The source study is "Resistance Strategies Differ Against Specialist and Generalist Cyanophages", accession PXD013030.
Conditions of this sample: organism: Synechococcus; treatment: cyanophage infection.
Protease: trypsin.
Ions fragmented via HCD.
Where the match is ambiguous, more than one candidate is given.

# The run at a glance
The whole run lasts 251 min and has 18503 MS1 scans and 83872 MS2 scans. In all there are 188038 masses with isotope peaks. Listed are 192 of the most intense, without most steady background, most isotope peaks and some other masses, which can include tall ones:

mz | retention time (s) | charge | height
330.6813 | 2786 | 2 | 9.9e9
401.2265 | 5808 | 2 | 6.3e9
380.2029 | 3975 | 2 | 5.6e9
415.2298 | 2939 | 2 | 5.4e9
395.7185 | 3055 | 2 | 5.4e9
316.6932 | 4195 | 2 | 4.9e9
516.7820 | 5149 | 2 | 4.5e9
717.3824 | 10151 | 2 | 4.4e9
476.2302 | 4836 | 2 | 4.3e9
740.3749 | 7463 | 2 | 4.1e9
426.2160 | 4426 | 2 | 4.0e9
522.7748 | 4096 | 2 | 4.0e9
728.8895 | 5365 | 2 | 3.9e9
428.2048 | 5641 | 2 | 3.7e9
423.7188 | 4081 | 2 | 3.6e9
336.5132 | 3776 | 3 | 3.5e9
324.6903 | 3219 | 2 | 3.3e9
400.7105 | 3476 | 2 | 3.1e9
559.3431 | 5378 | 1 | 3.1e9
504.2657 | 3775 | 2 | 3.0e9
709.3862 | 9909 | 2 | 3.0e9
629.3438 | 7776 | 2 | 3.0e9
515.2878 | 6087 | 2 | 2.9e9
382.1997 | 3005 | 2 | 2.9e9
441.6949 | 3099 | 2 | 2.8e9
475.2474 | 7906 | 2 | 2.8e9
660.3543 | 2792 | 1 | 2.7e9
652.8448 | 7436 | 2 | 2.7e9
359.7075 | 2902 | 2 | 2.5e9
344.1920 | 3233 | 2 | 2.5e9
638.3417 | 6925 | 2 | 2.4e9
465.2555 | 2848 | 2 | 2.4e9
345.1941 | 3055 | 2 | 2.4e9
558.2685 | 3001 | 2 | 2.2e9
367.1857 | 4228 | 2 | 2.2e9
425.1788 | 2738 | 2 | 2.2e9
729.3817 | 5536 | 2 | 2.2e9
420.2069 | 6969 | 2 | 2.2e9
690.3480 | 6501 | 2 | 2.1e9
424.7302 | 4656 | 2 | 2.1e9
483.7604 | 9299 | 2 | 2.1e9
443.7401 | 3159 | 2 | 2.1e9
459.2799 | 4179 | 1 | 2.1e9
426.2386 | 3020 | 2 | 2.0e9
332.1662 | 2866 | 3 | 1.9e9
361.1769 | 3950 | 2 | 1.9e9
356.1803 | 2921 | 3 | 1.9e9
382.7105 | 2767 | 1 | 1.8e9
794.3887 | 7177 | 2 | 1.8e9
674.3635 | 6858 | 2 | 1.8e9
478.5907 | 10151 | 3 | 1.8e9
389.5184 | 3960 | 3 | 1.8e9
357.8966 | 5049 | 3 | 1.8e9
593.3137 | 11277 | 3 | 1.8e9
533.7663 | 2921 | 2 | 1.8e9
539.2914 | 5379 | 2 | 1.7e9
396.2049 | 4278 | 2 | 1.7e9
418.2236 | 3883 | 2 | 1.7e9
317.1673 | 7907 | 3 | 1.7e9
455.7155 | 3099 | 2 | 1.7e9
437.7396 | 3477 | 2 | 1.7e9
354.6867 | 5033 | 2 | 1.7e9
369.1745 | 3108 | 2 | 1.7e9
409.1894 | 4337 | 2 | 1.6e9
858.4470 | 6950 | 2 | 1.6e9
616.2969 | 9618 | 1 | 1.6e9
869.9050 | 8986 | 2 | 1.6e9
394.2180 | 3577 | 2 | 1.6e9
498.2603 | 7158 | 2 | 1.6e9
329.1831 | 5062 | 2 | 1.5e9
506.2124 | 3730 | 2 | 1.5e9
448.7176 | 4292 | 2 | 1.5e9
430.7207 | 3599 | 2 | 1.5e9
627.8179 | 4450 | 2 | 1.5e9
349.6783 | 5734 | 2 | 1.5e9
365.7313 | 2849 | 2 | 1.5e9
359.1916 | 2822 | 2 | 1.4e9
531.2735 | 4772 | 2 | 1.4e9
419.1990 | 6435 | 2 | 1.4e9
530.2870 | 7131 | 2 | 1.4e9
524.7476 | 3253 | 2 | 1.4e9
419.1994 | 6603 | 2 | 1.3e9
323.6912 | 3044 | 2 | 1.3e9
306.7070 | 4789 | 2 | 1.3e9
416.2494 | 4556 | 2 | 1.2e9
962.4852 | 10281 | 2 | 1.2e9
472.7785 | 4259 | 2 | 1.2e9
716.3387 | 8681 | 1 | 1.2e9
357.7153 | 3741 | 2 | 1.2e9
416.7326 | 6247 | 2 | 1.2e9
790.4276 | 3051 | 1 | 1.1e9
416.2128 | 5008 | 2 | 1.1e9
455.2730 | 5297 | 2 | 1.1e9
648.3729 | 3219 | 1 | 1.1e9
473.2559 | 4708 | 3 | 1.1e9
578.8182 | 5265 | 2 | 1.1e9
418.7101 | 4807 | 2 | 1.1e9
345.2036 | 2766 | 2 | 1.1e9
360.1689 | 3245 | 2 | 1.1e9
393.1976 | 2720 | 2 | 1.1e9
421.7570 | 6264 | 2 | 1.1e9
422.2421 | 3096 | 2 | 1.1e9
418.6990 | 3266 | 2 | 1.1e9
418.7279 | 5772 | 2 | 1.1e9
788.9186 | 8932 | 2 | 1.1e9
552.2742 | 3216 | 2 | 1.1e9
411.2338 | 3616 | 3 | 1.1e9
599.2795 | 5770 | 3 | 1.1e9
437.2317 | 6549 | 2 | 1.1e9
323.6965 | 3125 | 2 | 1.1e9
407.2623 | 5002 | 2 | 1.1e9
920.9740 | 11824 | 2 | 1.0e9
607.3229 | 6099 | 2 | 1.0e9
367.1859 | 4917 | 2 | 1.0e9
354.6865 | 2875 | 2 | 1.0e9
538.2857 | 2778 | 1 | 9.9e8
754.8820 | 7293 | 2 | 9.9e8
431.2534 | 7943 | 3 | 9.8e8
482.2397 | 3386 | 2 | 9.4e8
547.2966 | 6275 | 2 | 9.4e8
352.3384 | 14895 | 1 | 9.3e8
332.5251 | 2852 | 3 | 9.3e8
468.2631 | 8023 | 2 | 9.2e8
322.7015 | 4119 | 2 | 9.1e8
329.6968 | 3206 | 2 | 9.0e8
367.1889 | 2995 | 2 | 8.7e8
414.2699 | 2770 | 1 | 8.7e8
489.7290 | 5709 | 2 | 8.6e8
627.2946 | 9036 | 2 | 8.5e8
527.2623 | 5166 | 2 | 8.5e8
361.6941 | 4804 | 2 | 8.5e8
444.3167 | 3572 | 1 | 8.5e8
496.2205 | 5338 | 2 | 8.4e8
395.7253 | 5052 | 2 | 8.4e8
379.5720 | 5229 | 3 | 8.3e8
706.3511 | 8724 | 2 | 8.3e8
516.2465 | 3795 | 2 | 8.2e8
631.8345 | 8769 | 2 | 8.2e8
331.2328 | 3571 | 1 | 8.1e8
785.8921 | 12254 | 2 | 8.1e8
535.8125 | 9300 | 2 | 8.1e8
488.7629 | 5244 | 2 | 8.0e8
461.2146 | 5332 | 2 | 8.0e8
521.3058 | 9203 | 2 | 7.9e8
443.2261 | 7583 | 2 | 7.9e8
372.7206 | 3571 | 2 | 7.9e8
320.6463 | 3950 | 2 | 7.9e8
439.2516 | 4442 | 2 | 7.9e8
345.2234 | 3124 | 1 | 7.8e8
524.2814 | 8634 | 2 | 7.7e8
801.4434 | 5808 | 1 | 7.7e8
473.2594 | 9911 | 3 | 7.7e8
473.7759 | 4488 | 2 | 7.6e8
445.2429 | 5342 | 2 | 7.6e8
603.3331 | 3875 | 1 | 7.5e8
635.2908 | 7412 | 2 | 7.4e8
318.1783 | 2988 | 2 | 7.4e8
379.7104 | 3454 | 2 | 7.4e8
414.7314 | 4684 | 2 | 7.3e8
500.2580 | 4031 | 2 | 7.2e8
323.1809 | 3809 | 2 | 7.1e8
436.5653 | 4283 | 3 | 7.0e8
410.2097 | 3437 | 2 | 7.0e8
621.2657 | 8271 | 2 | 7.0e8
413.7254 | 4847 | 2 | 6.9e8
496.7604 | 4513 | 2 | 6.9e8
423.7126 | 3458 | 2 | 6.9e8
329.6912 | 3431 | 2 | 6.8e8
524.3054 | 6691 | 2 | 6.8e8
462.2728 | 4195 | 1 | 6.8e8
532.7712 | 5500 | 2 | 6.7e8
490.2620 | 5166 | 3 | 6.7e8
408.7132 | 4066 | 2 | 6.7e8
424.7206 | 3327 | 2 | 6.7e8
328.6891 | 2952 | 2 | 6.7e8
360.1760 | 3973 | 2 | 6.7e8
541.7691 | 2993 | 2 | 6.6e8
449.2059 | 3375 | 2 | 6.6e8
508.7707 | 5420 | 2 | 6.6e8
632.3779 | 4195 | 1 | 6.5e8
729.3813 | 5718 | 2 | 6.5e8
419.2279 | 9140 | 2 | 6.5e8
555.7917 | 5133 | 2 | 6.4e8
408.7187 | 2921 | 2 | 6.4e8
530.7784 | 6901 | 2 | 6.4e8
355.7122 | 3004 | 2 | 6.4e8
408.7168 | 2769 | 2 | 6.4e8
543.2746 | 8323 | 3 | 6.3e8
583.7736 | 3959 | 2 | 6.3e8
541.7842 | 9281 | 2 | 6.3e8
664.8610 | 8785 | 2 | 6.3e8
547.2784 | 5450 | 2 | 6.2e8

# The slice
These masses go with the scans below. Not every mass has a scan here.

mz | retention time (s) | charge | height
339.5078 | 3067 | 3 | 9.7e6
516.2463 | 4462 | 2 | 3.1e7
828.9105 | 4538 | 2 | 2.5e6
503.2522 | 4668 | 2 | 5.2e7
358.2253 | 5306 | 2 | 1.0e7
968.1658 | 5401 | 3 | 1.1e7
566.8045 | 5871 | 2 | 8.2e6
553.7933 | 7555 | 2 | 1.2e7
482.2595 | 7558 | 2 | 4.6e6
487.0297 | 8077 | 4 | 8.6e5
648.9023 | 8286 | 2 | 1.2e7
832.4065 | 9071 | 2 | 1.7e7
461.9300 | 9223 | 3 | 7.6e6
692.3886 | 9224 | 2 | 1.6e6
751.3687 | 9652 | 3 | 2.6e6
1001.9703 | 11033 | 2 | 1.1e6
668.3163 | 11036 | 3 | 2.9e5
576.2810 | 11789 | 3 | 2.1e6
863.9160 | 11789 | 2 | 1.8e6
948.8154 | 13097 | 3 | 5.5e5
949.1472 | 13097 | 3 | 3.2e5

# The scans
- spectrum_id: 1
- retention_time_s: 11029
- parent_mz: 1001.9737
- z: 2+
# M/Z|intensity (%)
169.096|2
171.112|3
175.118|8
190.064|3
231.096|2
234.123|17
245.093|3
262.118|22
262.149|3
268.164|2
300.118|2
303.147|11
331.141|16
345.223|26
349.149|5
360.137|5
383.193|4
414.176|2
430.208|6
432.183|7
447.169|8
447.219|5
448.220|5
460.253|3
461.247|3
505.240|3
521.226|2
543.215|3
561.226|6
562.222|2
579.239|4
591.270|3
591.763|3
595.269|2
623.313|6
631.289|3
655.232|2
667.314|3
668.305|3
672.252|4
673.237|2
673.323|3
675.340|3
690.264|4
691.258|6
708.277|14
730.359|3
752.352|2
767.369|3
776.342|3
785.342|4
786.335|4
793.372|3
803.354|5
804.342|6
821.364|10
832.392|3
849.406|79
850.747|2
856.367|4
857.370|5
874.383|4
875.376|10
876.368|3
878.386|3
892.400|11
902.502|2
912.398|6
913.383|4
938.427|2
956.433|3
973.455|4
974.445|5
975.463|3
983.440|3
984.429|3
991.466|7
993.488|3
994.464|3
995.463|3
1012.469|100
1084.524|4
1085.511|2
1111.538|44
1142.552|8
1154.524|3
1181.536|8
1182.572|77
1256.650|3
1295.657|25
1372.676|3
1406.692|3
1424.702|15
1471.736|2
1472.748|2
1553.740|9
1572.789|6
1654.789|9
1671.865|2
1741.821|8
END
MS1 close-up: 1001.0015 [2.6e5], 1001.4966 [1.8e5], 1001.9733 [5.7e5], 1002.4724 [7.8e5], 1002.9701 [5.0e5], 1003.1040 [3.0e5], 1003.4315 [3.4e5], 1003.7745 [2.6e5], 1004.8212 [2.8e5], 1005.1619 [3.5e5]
Peak annotations: 175.12 y1 +R; 345.22 y3 +GL; 460.25 y4 +D; 623.31 y5 +Y; 752.35 y6 +E; 849.41 y7 +P; 1012.47 y8 +Y; 1111.54 y9 +V; 1182.57 y10 +A; 1295.66 y11 +I; 1424.70 y12 +E; 1553.74 y13 +E; 1654.79 y14 +T; 1741.82 y15 +S; 262.12 b2 +NF; 349.15 b3 +S; 579.24 b5 +TE; 708.28 b6 +E; 821.36 b7 +I; 892.40 b8 +A; 991.47 b9 +V; 1154.52 b10 +Y; 994.46 y8-18; 1406.69 y12-18; 245.09 b2-17; 331.14 b3-18; 432.18 b4-18; 561.23 b5-18; 690.26 b6-18; 691.26 b6-17; 803.35 b7-18; 804.34 b7-17; 874.38 b8-18; 875.38 b8-17; 973.46 b9-18; 974.45 b9-17; 234.12 a2; 793.37 a7; 171.11 internal AV; 231.10 internal TE; 360.14 internal TEE; 447.17 internal STEE; 995.46 y8-18 isotope
Candidate: NFSTEEIAVYPEYDGLR
Match confidence: 99%
Not ruled out: n/a

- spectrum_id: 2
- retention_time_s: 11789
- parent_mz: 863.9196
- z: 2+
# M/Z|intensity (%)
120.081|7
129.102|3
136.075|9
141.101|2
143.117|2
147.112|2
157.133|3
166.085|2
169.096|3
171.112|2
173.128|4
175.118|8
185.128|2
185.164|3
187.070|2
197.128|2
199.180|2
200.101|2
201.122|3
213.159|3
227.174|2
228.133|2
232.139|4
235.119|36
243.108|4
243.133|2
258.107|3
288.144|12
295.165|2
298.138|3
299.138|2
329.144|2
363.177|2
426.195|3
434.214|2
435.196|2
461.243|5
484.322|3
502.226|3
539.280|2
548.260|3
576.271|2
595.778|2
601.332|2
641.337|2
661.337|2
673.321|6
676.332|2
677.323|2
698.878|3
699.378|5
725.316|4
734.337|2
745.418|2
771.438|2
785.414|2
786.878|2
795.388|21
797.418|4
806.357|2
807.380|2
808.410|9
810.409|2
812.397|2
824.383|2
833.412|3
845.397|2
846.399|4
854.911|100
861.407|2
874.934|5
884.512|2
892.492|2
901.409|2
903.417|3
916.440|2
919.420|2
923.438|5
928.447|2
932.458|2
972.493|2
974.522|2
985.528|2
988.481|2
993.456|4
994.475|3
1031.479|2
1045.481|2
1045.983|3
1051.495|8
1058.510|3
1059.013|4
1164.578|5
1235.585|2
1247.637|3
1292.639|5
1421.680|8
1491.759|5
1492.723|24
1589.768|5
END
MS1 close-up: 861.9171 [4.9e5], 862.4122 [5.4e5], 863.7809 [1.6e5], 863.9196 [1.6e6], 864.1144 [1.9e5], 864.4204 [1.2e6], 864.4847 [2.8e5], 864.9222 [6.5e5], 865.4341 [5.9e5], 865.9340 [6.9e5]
Peak annotations: 175.12 y1 +R; 232.14 y2 +G; 363.18 y3 +M; 434.21 y4 +A; 548.26 y5 +N; 661.34 y6 +L; 808.41 y7 +F; 923.44 y8 +D; 1051.50 y9 +Q; 1164.58 y10 +L; 1292.64 y11 +Q; 1421.68 y12 +E; 1492.72 y13 +A; 1589.77 y14 +P; 795.39 y14^2+; 235.12 b2 +HP; 435.20 b4 +AE; 676.33 b6 +QL; 919.42 b8 +QD; 786.88 y14-17^2+; 288.14 b3-18; 901.41 b8-18; 854.91 prec-18^2+; 141.10 internal PA-28; 169.10 internal PA; 228.13 internal LN; 258.11 internal EQ; 298.14 internal PAE; 329.14 internal AEQ; 426.20 internal PAEQ; 539.28 internal PAEQL; 120.08 F immonium
Candidate: HPAEQLQDFLNAMGR
Match confidence: 99%
Not ruled out: n/a

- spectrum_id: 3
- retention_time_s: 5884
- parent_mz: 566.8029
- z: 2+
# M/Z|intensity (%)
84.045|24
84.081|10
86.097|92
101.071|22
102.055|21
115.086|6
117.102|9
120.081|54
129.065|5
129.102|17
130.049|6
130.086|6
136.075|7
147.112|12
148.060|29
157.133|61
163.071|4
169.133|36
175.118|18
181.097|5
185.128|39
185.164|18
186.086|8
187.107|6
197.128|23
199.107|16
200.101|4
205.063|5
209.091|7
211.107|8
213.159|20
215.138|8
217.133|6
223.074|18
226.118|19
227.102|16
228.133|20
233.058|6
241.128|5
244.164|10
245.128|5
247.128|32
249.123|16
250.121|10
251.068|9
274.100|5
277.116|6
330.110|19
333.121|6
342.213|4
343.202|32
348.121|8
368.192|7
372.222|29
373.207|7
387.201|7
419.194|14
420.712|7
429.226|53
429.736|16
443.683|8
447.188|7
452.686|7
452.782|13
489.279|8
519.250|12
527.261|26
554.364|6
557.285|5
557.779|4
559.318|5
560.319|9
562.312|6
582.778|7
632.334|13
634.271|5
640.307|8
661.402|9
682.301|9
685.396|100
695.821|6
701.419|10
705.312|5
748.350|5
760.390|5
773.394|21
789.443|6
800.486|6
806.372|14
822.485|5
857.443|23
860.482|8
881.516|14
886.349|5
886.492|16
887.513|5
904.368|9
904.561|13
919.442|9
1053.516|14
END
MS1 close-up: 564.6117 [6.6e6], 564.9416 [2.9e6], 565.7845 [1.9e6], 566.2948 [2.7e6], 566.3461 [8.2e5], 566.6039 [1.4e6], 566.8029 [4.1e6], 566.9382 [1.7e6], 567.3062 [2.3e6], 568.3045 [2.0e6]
Peak annotations: 148.06 y1 +E; 247.13 y2 +V; 701.42 y6; 800.49 y7 +V; 129.07 b2 +GA; 186.09 b3 +G; 333.12 b4 +M(+15.99); 773.39 b8; 387.20 b8^2+; 130.05 y1-18; 368.19 b5-64; 822.49 b9-64; 101.07 a2; 84.05 E-18 immonium; 86.10 L/I immonium; 102.06 E immonium
Candidate: GAGM(+15.99)VGK(+57.02)VIVE
Match confidence: 70%
Not ruled out: n/a

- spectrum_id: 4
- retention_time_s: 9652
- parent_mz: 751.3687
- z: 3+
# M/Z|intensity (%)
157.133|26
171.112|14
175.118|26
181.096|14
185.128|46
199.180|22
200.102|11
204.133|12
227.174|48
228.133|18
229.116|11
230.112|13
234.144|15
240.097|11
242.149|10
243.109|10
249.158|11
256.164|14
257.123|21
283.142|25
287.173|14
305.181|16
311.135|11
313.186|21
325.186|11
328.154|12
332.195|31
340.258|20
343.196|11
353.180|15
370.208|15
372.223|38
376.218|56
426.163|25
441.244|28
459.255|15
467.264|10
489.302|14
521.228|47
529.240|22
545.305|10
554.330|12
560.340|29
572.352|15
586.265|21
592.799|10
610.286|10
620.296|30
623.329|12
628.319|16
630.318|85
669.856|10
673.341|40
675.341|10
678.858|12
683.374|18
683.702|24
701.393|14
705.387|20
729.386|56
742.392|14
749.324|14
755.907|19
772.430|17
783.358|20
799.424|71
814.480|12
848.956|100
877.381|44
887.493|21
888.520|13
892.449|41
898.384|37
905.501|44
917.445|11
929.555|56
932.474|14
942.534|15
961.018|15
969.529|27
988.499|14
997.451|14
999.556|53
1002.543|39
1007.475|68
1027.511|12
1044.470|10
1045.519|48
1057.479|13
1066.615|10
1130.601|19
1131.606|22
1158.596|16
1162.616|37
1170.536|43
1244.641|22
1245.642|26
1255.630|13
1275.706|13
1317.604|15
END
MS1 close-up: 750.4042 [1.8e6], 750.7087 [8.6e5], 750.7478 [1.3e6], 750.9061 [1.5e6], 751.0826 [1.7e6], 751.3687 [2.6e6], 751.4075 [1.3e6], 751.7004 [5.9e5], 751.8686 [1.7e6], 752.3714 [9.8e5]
Peak annotations: 175.12 y1 +R; 521.23 y5; 620.30 y6 +V; 783.36 y7 +Y; 898.38 y8 +D; 997.45 y9 +V; 592.80 b10^2+; 1255.63 b11 +A; 628.32 b11^2+
Candidate: VVFEHITTEQAVDYVGSSDR
Match confidence: 90%
Not ruled out: n/a

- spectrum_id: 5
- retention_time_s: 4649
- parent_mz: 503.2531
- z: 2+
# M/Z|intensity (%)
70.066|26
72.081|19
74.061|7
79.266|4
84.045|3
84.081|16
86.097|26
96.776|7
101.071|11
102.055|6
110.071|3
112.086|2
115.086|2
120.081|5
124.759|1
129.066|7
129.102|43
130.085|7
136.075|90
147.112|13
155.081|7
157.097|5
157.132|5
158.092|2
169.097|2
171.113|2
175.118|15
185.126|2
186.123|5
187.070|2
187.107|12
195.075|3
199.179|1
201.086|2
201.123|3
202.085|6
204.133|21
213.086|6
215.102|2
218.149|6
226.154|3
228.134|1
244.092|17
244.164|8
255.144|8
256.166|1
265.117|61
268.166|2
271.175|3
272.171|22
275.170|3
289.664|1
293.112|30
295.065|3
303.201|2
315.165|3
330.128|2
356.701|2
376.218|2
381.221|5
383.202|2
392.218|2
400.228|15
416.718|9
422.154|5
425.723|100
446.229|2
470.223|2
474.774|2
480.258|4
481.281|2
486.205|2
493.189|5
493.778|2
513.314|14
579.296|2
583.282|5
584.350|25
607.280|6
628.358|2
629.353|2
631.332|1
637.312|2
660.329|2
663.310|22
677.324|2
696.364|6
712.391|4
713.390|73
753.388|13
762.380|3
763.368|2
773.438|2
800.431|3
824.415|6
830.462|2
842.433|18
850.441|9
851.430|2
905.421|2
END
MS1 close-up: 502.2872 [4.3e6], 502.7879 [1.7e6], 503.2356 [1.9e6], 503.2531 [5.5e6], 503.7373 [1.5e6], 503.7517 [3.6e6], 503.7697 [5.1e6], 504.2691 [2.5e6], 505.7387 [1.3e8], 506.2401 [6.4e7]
Peak annotations: 175.12 y1 +R; 272.17 y2 +P; 400.23 y3 +Q; 513.31 y4 +I; 584.35 y5 +A; 713.39 y6 +E; 842.43 y7 +E; 293.11 b2 +YE; 422.15 b3 +E; 493.19 b4 +A; 158.09 y1-17; 255.14 y2-17; 383.20 y3-17; 696.36 y6-17; 824.42 y7-18; 265.12 a2; 157.13 internal AI-28; 185.13 internal AI; 201.09 internal EA; 330.13 internal EEA; 70.07 P immonium; 84.05 E-18 immonium; 86.10 L/I immonium; 101.07 Q immonium; 102.06 E immonium; 112.09 R-17 immonium; 136.08 Y immonium
Candidate: YEEAIQPR
Match confidence: 99%
Not ruled out: n/a

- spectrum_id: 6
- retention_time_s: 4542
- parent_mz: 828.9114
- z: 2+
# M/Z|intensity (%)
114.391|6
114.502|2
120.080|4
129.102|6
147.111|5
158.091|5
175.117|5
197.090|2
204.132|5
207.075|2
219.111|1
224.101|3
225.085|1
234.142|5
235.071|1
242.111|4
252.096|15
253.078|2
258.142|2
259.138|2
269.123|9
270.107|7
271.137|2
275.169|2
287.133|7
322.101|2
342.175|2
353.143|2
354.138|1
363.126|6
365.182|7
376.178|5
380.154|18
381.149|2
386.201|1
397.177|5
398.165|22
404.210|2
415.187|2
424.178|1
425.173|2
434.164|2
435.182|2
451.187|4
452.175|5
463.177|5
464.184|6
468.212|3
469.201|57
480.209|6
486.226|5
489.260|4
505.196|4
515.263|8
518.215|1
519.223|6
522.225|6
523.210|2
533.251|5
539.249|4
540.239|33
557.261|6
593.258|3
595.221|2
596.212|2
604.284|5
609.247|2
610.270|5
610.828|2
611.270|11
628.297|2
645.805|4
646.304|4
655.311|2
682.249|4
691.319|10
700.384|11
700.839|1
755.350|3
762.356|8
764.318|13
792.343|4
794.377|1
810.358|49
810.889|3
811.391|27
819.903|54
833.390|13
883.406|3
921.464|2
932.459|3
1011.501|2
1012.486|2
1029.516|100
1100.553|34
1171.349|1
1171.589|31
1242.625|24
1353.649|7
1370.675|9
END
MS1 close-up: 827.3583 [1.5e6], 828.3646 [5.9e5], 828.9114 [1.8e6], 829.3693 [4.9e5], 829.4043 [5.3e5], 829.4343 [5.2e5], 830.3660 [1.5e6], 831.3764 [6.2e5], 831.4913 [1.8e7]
Peak annotations: 147.11 y1 +K; 275.17 y2 +Q; 404.21 y3 +E; 533.25 y4 +E; 604.28 y5 +A; 691.32 y6 +S; 762.36 y7 +A; 833.39 y8 +A; 932.46 y9 +V; 1029.52 y10 +P; 515.26 y10^2+; 1100.55 y11 +A; 1171.59 y12 +A; 1242.63 y13 +A; 1370.68 y14 +Q; 287.13 b2 +(+57.02)-QT; 415.19 b3 +Q; 486.23 b4 +A; 557.26 b5 +A; 628.30 b6 +A; 129.10 y1-18; 258.14 y2-17; 386.20 y3-18; 1011.50 y10-18; 1012.49 y10-17; 1353.65 y14-17; 269.12 b2-18; 270.11 b2-17; 397.18 b3-18; 398.17 b3-17; 468.21 b4-18; 469.20 b4-17; 539.25 b5-18; 540.24 b5-17; 611.27 b6-17; 158.09 a1; 259.14 a2; 819.90 prec-18^2+; 271.14 internal QAA; 342.18 internal QAAA
Candidate: (+57.02)-QTQAAAPVAASAEEQK
Match confidence: 35%
Not ruled out: n/a

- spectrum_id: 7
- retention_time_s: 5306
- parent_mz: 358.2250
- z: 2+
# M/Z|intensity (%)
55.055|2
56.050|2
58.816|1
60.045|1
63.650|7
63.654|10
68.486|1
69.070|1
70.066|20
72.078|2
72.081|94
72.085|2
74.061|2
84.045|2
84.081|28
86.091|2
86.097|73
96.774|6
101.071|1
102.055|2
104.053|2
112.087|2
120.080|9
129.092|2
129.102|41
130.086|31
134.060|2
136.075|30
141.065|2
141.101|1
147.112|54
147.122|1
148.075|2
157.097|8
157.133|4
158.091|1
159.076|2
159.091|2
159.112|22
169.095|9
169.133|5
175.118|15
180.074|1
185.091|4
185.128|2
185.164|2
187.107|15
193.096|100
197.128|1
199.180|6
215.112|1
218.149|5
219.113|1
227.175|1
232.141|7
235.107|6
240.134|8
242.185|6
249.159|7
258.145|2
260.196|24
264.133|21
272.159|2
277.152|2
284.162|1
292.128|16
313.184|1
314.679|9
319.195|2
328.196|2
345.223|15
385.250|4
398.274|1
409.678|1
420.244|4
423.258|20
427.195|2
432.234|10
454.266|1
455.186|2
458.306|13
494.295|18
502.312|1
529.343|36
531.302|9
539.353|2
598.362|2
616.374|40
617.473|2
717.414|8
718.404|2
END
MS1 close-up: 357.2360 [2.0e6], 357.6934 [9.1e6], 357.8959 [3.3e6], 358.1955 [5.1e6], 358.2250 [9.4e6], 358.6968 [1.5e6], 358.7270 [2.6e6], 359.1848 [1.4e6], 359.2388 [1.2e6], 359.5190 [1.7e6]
Peak annotations: 175.12 y1 +R; 232.14 y2 +G; 345.22 y3 +L; 458.31 y4 +L; 529.34 y5 +A; 616.37 y6 +S; 187.11 b2 +VS; 258.15 b3 +A; 158.09 y1-17; 215.11 y2-17; 328.20 y3-17; 598.36 y6-18; 169.10 b2-18; 240.13 b3-18; 159.11 a2; 272.16 internal SAL; 60.05 S immonium; 72.08 V immonium; 86.10 L/I immonium; 112.09 R-17 immonium
Candidate: VSALLGR
Match confidence: 98%
Not ruled out: n/a

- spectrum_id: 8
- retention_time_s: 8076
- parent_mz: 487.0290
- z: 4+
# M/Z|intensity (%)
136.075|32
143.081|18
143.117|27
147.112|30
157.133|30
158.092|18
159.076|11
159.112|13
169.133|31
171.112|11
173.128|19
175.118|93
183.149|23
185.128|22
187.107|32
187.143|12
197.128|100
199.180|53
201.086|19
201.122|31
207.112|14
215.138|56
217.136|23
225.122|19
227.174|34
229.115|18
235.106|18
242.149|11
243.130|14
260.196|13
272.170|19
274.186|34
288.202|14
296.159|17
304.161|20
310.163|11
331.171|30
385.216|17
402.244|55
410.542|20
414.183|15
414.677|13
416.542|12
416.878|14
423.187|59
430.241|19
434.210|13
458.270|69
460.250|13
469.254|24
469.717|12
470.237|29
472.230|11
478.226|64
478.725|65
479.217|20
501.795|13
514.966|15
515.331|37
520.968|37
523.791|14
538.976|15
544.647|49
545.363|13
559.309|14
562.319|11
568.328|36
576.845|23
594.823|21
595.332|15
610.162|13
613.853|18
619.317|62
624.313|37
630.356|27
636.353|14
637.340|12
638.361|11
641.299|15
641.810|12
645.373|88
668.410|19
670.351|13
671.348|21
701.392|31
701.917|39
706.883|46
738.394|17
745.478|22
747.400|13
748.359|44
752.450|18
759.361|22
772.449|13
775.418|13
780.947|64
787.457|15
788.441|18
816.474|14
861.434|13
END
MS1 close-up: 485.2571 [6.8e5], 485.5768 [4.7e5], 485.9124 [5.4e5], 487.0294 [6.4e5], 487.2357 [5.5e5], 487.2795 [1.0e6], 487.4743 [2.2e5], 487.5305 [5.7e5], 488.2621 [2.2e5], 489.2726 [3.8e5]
Peak annotations: 175.12 y1 +R; 274.19 y2 +V; 402.24 y3 +Q; 515.33 y4 +L; 630.36 y5 +D; 701.39 y6 +A; 576.85 y10^2+; 645.37 y11^2+ +H; 701.92 y12^2+ +I; 752.45 y13^2+ +T; 780.95 y14^2+ +G; 520.97 y14^3+; 816.47 y15^2+ +A; 544.65 y15^3+; 568.33 y16^3+ +A; 243.13 b2 +EL; 523.79 b10^2+; 158.09 y1-17; 772.45 y14-17^2+; 225.12 b2-18; 296.16 b3-18; 775.42 b8-18; 613.85 b12-18^2+; 706.88 b14-18^2+; 215.14 a2
Candidate: ELAAGTIHRPVVADLQVR
Match confidence: 99%
Not ruled out: n/a

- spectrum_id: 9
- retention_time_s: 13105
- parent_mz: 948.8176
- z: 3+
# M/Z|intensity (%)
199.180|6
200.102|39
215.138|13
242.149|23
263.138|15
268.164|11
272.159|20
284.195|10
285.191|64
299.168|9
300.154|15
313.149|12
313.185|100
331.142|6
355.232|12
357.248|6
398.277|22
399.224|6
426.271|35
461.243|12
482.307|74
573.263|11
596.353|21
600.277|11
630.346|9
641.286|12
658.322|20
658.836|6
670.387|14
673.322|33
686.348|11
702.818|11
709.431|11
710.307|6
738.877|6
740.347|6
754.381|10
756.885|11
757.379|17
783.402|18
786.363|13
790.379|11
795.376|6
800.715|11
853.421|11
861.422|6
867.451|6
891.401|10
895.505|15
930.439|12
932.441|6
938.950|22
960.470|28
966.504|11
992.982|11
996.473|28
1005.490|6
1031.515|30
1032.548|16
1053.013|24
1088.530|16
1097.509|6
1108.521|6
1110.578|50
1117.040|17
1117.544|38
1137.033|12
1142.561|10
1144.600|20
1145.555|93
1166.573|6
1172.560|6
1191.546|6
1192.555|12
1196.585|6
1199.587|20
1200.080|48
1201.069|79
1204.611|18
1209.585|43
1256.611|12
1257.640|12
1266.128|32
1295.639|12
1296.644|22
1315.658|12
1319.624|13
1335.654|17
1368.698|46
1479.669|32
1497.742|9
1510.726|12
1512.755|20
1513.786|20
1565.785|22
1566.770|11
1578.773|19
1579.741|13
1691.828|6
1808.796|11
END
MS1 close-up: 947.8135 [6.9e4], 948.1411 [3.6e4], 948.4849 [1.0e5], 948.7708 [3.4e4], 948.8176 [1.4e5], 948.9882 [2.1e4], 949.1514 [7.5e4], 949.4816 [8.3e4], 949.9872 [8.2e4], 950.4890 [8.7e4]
Peak annotations: 482.31 y4; 596.35 y5 +N; 709.43 y6 +L; 895.51 y7 +W; 1204.61 y10 +GDH; 1319.62 y11 +D; 1479.67 y12 +C(+57.02); 740.35 y12^2+; 1578.77 y13 +V; 1691.83 y14 +L; 938.95 y16^2+ +NA; 996.47 y17^2+ +D; 1053.01 y18^2+ +L; 1088.53 y19^2+ +A; 1117.04 y20^2+ +G; 1145.56 y21^2+ +G; 1209.59 y22^2+ +Q; 1266.13 y23^2+ +I; 200.10 b3 +AAG; 313.19 b4 +L; 426.27 b5 +I; 930.44 y16-17^2+; 1108.52 y20-17^2+; 1137.03 y21-17^2+; 1201.07 y22-17^2+; 1172.56 b23-18^2+; 285.19 a4; 398.28 a5; 242.15 internal IQ; 284.20 internal GLI; 299.17 internal IQG; 300.15 internal ALD; 355.23 internal LIQ; 1117.54 y20^2+ isotope
Candidate: AAGLIQGGALDNALVC(+57.02)DGDHWLNPPLR at M+1
Match confidence: 99%
Not ruled out: n/a

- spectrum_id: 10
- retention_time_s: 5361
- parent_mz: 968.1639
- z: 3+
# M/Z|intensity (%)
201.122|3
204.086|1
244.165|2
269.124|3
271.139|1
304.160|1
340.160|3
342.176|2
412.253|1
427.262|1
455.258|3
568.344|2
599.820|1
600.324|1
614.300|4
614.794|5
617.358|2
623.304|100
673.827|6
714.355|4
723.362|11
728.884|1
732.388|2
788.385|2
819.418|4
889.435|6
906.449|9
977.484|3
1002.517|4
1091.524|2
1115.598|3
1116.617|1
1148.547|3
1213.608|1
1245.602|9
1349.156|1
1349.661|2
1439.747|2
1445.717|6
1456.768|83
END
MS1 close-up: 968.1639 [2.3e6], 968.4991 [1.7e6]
Peak annotations: no assignments
Candidate: no peptide assigned

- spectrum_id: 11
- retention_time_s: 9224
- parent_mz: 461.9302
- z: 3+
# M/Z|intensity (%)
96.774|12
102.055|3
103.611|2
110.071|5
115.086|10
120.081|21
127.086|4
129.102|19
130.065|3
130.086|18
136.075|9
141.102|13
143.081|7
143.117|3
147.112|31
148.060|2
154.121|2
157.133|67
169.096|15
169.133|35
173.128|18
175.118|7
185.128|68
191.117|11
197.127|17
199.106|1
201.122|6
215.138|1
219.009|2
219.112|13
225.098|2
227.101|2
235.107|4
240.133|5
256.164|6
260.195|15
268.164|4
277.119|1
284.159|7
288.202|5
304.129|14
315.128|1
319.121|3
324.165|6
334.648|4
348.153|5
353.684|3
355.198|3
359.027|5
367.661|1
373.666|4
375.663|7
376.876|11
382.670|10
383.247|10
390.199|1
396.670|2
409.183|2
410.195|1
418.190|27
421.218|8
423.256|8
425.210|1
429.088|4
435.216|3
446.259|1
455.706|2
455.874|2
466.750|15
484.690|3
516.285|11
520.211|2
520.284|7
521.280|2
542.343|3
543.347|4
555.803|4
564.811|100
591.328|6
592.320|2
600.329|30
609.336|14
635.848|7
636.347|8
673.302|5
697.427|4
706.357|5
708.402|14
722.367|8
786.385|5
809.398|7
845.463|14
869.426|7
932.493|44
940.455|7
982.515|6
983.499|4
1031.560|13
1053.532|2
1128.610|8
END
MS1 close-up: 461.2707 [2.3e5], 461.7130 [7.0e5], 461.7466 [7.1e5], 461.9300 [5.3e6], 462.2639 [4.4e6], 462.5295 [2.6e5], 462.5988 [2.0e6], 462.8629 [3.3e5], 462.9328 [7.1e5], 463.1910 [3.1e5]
Peak annotations: 147.11 y1 +K; 260.20 y2 +L; 423.26 y3 +Y; 609.34 y4 +W; 708.40 y5 +V; 845.46 y6 +H; 932.49 y7 +S; 466.75 y7^2+; 1031.56 y8 +V; 516.29 y8^2+; 1128.61 y9 +P; 564.81 y9^2+; 376.88 y9^3+; 600.33 y10^2+ +A; 635.85 y11^2+ +A; 185.13 b2 +LA; 256.16 b3 +A; 129.10 y1-18; 130.09 y1-17; 555.80 y9-18^2+; 591.33 y10-18^2+; 157.13 a2; 115.09 internal AA-28; 141.10 internal AP-28; 143.08 internal AA; 169.10 internal AP; 169.13 internal PV-28; 197.13 internal PV; 225.10 internal SH; 240.13 internal AAP; 268.16 internal APV; 284.16 internal PVS; 324.17 internal VSH; 355.20 internal APVS; 421.22 internal PVSH; 520.28 internal PVSHV; 110.07 H immonium; 136.08 Y immonium; 636.35 y11^2+ isotope
Candidate: LAAPVSHVWYLK
Match confidence: 99%
Not ruled out: n/a

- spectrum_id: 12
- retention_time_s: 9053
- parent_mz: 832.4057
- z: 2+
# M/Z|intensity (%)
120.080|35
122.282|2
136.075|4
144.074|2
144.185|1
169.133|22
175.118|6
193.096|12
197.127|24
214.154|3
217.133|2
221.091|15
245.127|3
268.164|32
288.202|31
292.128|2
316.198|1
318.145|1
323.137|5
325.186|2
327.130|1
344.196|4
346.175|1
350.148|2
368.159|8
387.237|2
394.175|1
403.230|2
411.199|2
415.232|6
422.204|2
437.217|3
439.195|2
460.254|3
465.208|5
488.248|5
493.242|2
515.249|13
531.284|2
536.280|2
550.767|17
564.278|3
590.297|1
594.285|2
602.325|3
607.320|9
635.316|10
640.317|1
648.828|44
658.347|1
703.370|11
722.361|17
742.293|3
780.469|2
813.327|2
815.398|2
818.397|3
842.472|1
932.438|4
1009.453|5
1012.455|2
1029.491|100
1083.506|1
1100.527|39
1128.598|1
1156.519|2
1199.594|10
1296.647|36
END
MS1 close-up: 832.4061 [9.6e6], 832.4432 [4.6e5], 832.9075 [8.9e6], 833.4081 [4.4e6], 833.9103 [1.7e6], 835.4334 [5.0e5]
Peak annotations: 175.12 y1 +R; 288.20 y2 +I; 403.23 y3 +D; 531.28 y4 +Q; 602.33 y5 +A; 703.37 y6 +T; 818.40 y7 +D; 932.44 y8 +N; 1029.49 y9 +P; 515.25 y9^2+; 1100.53 y10 +A; 550.77 y10^2+; 1199.59 y11 +V; 1296.65 y12 +P; 648.83 y12^2+; 722.36 y13^2+ +F; 221.09 b2 +GY; 368.16 b3 +F; 465.21 b4 +P; 564.28 b5 +V; 635.32 b6 +A; 1012.46 y9-17; 1083.51 y10-17; 640.32 y12-17^2+; 350.15 b3-18; 193.10 a2; 437.22 a4; 536.28 a5; 607.32 a6; 169.13 internal PV-28; 197.13 internal PV; 217.13 internal FP-28; 245.13 internal FP; 268.16 internal PVA; 327.13 internal PND; 344.20 internal FPV; 415.23 internal FPVA; 594.29 internal PVAPND; 120.08 F immonium; 136.08 Y immonium
Candidate: GYFPVAPNDTAQDIR
Match confidence: 99%
Not ruled out: n/a

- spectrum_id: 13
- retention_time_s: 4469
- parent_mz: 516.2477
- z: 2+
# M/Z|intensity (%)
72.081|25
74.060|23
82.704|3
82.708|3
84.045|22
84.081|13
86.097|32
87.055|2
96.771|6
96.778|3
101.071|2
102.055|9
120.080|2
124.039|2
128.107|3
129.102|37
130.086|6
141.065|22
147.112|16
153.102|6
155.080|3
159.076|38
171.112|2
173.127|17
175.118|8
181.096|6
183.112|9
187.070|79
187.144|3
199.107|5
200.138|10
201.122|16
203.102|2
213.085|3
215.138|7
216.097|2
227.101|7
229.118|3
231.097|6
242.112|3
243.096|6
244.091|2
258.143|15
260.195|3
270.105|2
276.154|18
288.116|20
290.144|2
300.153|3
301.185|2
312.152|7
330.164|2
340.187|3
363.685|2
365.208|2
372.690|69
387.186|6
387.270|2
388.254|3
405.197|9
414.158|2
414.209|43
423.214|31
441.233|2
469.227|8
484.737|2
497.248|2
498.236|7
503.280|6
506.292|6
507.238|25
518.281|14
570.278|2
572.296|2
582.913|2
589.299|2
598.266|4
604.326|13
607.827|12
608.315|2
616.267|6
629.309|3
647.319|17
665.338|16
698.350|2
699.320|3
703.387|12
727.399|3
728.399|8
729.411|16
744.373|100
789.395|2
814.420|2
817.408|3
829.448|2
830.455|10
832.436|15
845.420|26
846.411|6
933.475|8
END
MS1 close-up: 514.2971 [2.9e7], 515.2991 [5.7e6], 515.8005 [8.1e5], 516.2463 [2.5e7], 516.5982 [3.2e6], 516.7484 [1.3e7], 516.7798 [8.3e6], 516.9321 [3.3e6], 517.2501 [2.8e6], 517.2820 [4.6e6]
Peak annotations: 147.11 y1 +K; 276.15 y2 +E; 405.20 y3 +E; 518.28 y4 +L; 647.32 y5 +E; 744.37 y6 +P; 372.69 y6^2+; 845.42 y7 +T; 423.21 y7^2+; 187.07 b2 +GE; 288.12 b3 +T; 129.10 y1-18; 130.09 y1-17; 258.14 y2-18; 387.19 y3-18; 629.31 y5-18; 363.69 y6-18^2+; 414.21 y7-18^2+; 270.11 b3-18; 159.08 a2; 507.24 prec-18^2+; 171.11 internal TP-28; 181.10 internal TP-18; 199.11 internal TP; 203.10 internal ET-28; 213.09 internal ET-18; 227.10 internal PE; 231.10 internal ET; 340.19 internal PEL; 441.23 internal TPEL; 469.23 internal PELE; 598.27 internal PELEE; 74.06 T immonium; 84.05 E-18 immonium; 84.08 K-17 immonium; 86.10 L/I immonium; 102.06 E immonium
Candidate: GETPELEEK
Match confidence: 99%
Not ruled out: n/a
Another precursor seems to contribute: VTEVTDQLK [z=2] - 201.12 b2; 260.20 y2; 330.16 b3; 388.25 y3; 503.28 y4; 604.33 y5; 832.44 y7

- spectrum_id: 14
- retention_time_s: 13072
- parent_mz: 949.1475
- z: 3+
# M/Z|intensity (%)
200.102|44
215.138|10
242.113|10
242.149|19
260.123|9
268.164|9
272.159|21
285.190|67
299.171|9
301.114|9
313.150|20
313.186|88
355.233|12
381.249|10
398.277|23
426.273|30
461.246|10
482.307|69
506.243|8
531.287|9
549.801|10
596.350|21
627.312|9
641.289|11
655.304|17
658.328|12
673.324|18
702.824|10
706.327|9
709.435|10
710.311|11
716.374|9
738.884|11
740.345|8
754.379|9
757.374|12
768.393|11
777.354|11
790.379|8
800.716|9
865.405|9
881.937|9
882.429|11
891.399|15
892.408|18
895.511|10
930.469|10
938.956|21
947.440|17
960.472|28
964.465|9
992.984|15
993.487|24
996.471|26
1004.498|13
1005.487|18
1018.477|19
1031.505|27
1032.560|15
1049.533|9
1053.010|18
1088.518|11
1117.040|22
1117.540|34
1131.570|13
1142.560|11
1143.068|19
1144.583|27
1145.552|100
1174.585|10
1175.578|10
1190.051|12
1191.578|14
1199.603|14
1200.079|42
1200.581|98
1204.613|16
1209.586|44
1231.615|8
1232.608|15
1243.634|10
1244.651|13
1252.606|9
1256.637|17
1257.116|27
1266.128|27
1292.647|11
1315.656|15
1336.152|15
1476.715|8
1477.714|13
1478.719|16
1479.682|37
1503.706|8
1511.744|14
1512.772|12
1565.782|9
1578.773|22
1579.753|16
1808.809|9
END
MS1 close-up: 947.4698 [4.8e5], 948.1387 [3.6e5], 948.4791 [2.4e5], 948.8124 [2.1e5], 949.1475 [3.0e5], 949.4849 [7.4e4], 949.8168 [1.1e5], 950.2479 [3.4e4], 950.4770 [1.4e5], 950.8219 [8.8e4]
Peak annotations: 482.31 y4; 596.35 y5 +N; 709.44 y6 +L; 895.51 y7 +W; 1032.56 y8 +H; 1204.61 y10 +GD; 1479.68 y12 +C(+57.02)D; 740.35 y12^2+; 881.94 y15^2+ +ALV; 938.96 y16^2+ +N; 996.47 y17^2+ +D; 1053.01 y18^2+ +L; 1088.52 y19^2+ +A; 1117.04 y20^2+ +G; 1145.55 y21^2+ +G; 1209.59 y22^2+ +Q; 1266.13 y23^2+ +I; 200.10 b3 +AAG; 313.19 b4 +L; 426.27 b5 +I; 1200.58 y22-18^2+; 1257.12 y23-18^2+; 285.19 a4; 398.28 a5; 242.15 internal IQ; 299.17 internal IQG; 301.11 internal DNA; 355.23 internal LIQ; 1117.54 y20^2+ isotope
Candidate: AAGLIQGGALDNALVC(+57.02)DGDHWLNPPLR at M+2
Match confidence: 99%
Not ruled out: n/a

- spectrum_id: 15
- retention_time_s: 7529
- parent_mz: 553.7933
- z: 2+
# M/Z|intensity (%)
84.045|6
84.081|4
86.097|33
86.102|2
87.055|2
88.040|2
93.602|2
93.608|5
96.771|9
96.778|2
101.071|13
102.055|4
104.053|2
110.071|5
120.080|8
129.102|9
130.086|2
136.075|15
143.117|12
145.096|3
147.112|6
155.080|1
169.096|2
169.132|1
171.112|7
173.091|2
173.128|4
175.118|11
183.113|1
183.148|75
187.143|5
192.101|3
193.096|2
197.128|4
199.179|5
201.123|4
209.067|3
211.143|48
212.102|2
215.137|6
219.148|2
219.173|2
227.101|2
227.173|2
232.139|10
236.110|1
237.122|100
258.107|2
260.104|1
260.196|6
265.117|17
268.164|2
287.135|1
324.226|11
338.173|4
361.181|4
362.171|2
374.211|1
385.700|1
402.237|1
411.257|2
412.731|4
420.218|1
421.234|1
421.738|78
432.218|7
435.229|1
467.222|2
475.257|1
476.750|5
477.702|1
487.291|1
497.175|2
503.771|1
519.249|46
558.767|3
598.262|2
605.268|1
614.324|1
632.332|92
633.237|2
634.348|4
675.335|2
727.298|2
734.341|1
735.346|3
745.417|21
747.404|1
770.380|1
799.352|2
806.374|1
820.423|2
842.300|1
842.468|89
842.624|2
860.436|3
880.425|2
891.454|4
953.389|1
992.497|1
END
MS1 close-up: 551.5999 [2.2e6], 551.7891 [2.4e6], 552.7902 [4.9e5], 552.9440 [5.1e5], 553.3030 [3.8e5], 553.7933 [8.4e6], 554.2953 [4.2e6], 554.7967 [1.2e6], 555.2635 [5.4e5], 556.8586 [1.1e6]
Peak annotations: 175.12 y1 +R; 232.14 y2 +G; 361.18 y3 +E; 432.22 y4 +A; 519.25 y5 +S; 632.33 y6 +L; 745.42 y7 +I; 842.47 y8 +P; 421.74 y8^2+; 265.12 b2 +TY; 362.17 b3 +P; 475.26 b4 +I; 614.32 y6-18; 412.73 y8-18^2+; 237.12 a2; 173.13 internal LS-28; 183.11 internal LS-18; 183.15 internal PI-28; 199.18 internal IL-28; 201.12 internal LS; 211.14 internal PI; 227.17 internal IL; 258.11 internal AEG; 324.23 internal PIL; 411.26 internal PILS; 487.29 internal YPIL; 84.05 E-18 immonium; 86.10 L/I immonium; 102.06 E immonium; 136.08 Y immonium
Candidate: TYPILSAEGR
Match confidence: 99%
Not ruled out: n/a

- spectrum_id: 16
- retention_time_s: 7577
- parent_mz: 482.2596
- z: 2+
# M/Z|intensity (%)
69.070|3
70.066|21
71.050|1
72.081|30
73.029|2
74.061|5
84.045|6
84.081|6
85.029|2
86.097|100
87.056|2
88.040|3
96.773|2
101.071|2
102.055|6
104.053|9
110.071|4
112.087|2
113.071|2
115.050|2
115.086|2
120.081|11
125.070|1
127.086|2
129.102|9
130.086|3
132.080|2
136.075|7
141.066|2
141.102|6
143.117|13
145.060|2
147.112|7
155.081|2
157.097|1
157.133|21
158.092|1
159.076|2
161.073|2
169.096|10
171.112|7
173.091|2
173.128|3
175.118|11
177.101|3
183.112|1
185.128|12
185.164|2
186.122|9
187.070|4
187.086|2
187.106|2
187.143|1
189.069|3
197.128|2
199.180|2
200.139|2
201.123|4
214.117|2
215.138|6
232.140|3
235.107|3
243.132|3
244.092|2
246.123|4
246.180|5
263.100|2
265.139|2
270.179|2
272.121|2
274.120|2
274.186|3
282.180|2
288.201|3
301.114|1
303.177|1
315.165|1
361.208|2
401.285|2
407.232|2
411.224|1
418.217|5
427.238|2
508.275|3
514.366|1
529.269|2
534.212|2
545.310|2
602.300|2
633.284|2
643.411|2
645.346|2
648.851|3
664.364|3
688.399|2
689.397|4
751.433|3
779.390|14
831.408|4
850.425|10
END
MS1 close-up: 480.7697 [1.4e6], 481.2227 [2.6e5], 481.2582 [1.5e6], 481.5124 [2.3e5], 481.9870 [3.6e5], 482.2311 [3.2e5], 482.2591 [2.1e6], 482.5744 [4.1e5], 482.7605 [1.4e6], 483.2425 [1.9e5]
Peak annotations: 147.11 y1 +K; 246.18 y2 +V; 361.21 y3 +D; 508.28 y4 +F; 664.36 y6 +GV; 779.39 y7 +N(+0.98); 850.43 y8 +A; 185.13 b2 +IA; 129.10 y1-18; 130.09 y1-17; 157.13 a2; 157.10 internal GV; 159.08 internal AN(+0.98)-28; 187.07 internal AN(+0.98); 235.11 internal FD-28; 244.09 internal AN(+0.98)G; 263.10 internal FD; 272.12 internal N(+0.98)GV; 72.08 V immonium; 84.08 K-17 immonium; 86.10 L/I immonium; 88.04 D immonium; 120.08 F immonium
Candidate: IAN(+0.98)GVFDVK
Match confidence: 90%
Not ruled out: n/a

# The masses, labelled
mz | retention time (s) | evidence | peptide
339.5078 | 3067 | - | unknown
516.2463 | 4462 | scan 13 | GETPELEEK
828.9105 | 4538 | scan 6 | (+57.02)-QTQAAAPVAASAEEQK (only a guess)
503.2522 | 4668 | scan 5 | YEEAIQPR
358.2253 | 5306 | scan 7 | VSALLGR
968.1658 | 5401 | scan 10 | unknown
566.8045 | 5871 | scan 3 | GAGM(+15.99)VGK(+57.02)VIVE (uncertain)
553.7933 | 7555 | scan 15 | TYPILSAEGR
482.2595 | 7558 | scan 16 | IAN(+0.98)GVFDVK
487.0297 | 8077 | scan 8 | ELAAGTIHRPVVADLQVR
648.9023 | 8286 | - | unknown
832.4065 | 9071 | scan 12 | GYFPVAPNDTAQDIR
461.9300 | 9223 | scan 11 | LAAPVSHVWYLK
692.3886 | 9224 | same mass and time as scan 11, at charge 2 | LAAPVSHVWYLK
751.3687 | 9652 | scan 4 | VVFEHITTEQAVDYVGSSDR
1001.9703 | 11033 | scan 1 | NFSTEEIAVYPEYDGLR
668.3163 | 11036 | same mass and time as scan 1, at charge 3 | NFSTEEIAVYPEYDGLR
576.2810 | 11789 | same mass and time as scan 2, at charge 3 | HPAEQLQDFLNAMGR
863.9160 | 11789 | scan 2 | HPAEQLQDFLNAMGR
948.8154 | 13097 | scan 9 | AAGLIQGGALDNALVC(+57.02)DGDHWLNPPLR at M+1
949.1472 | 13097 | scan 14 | AAGLIQGGALDNALVC(+57.02)DGDHWLNPPLR at M+2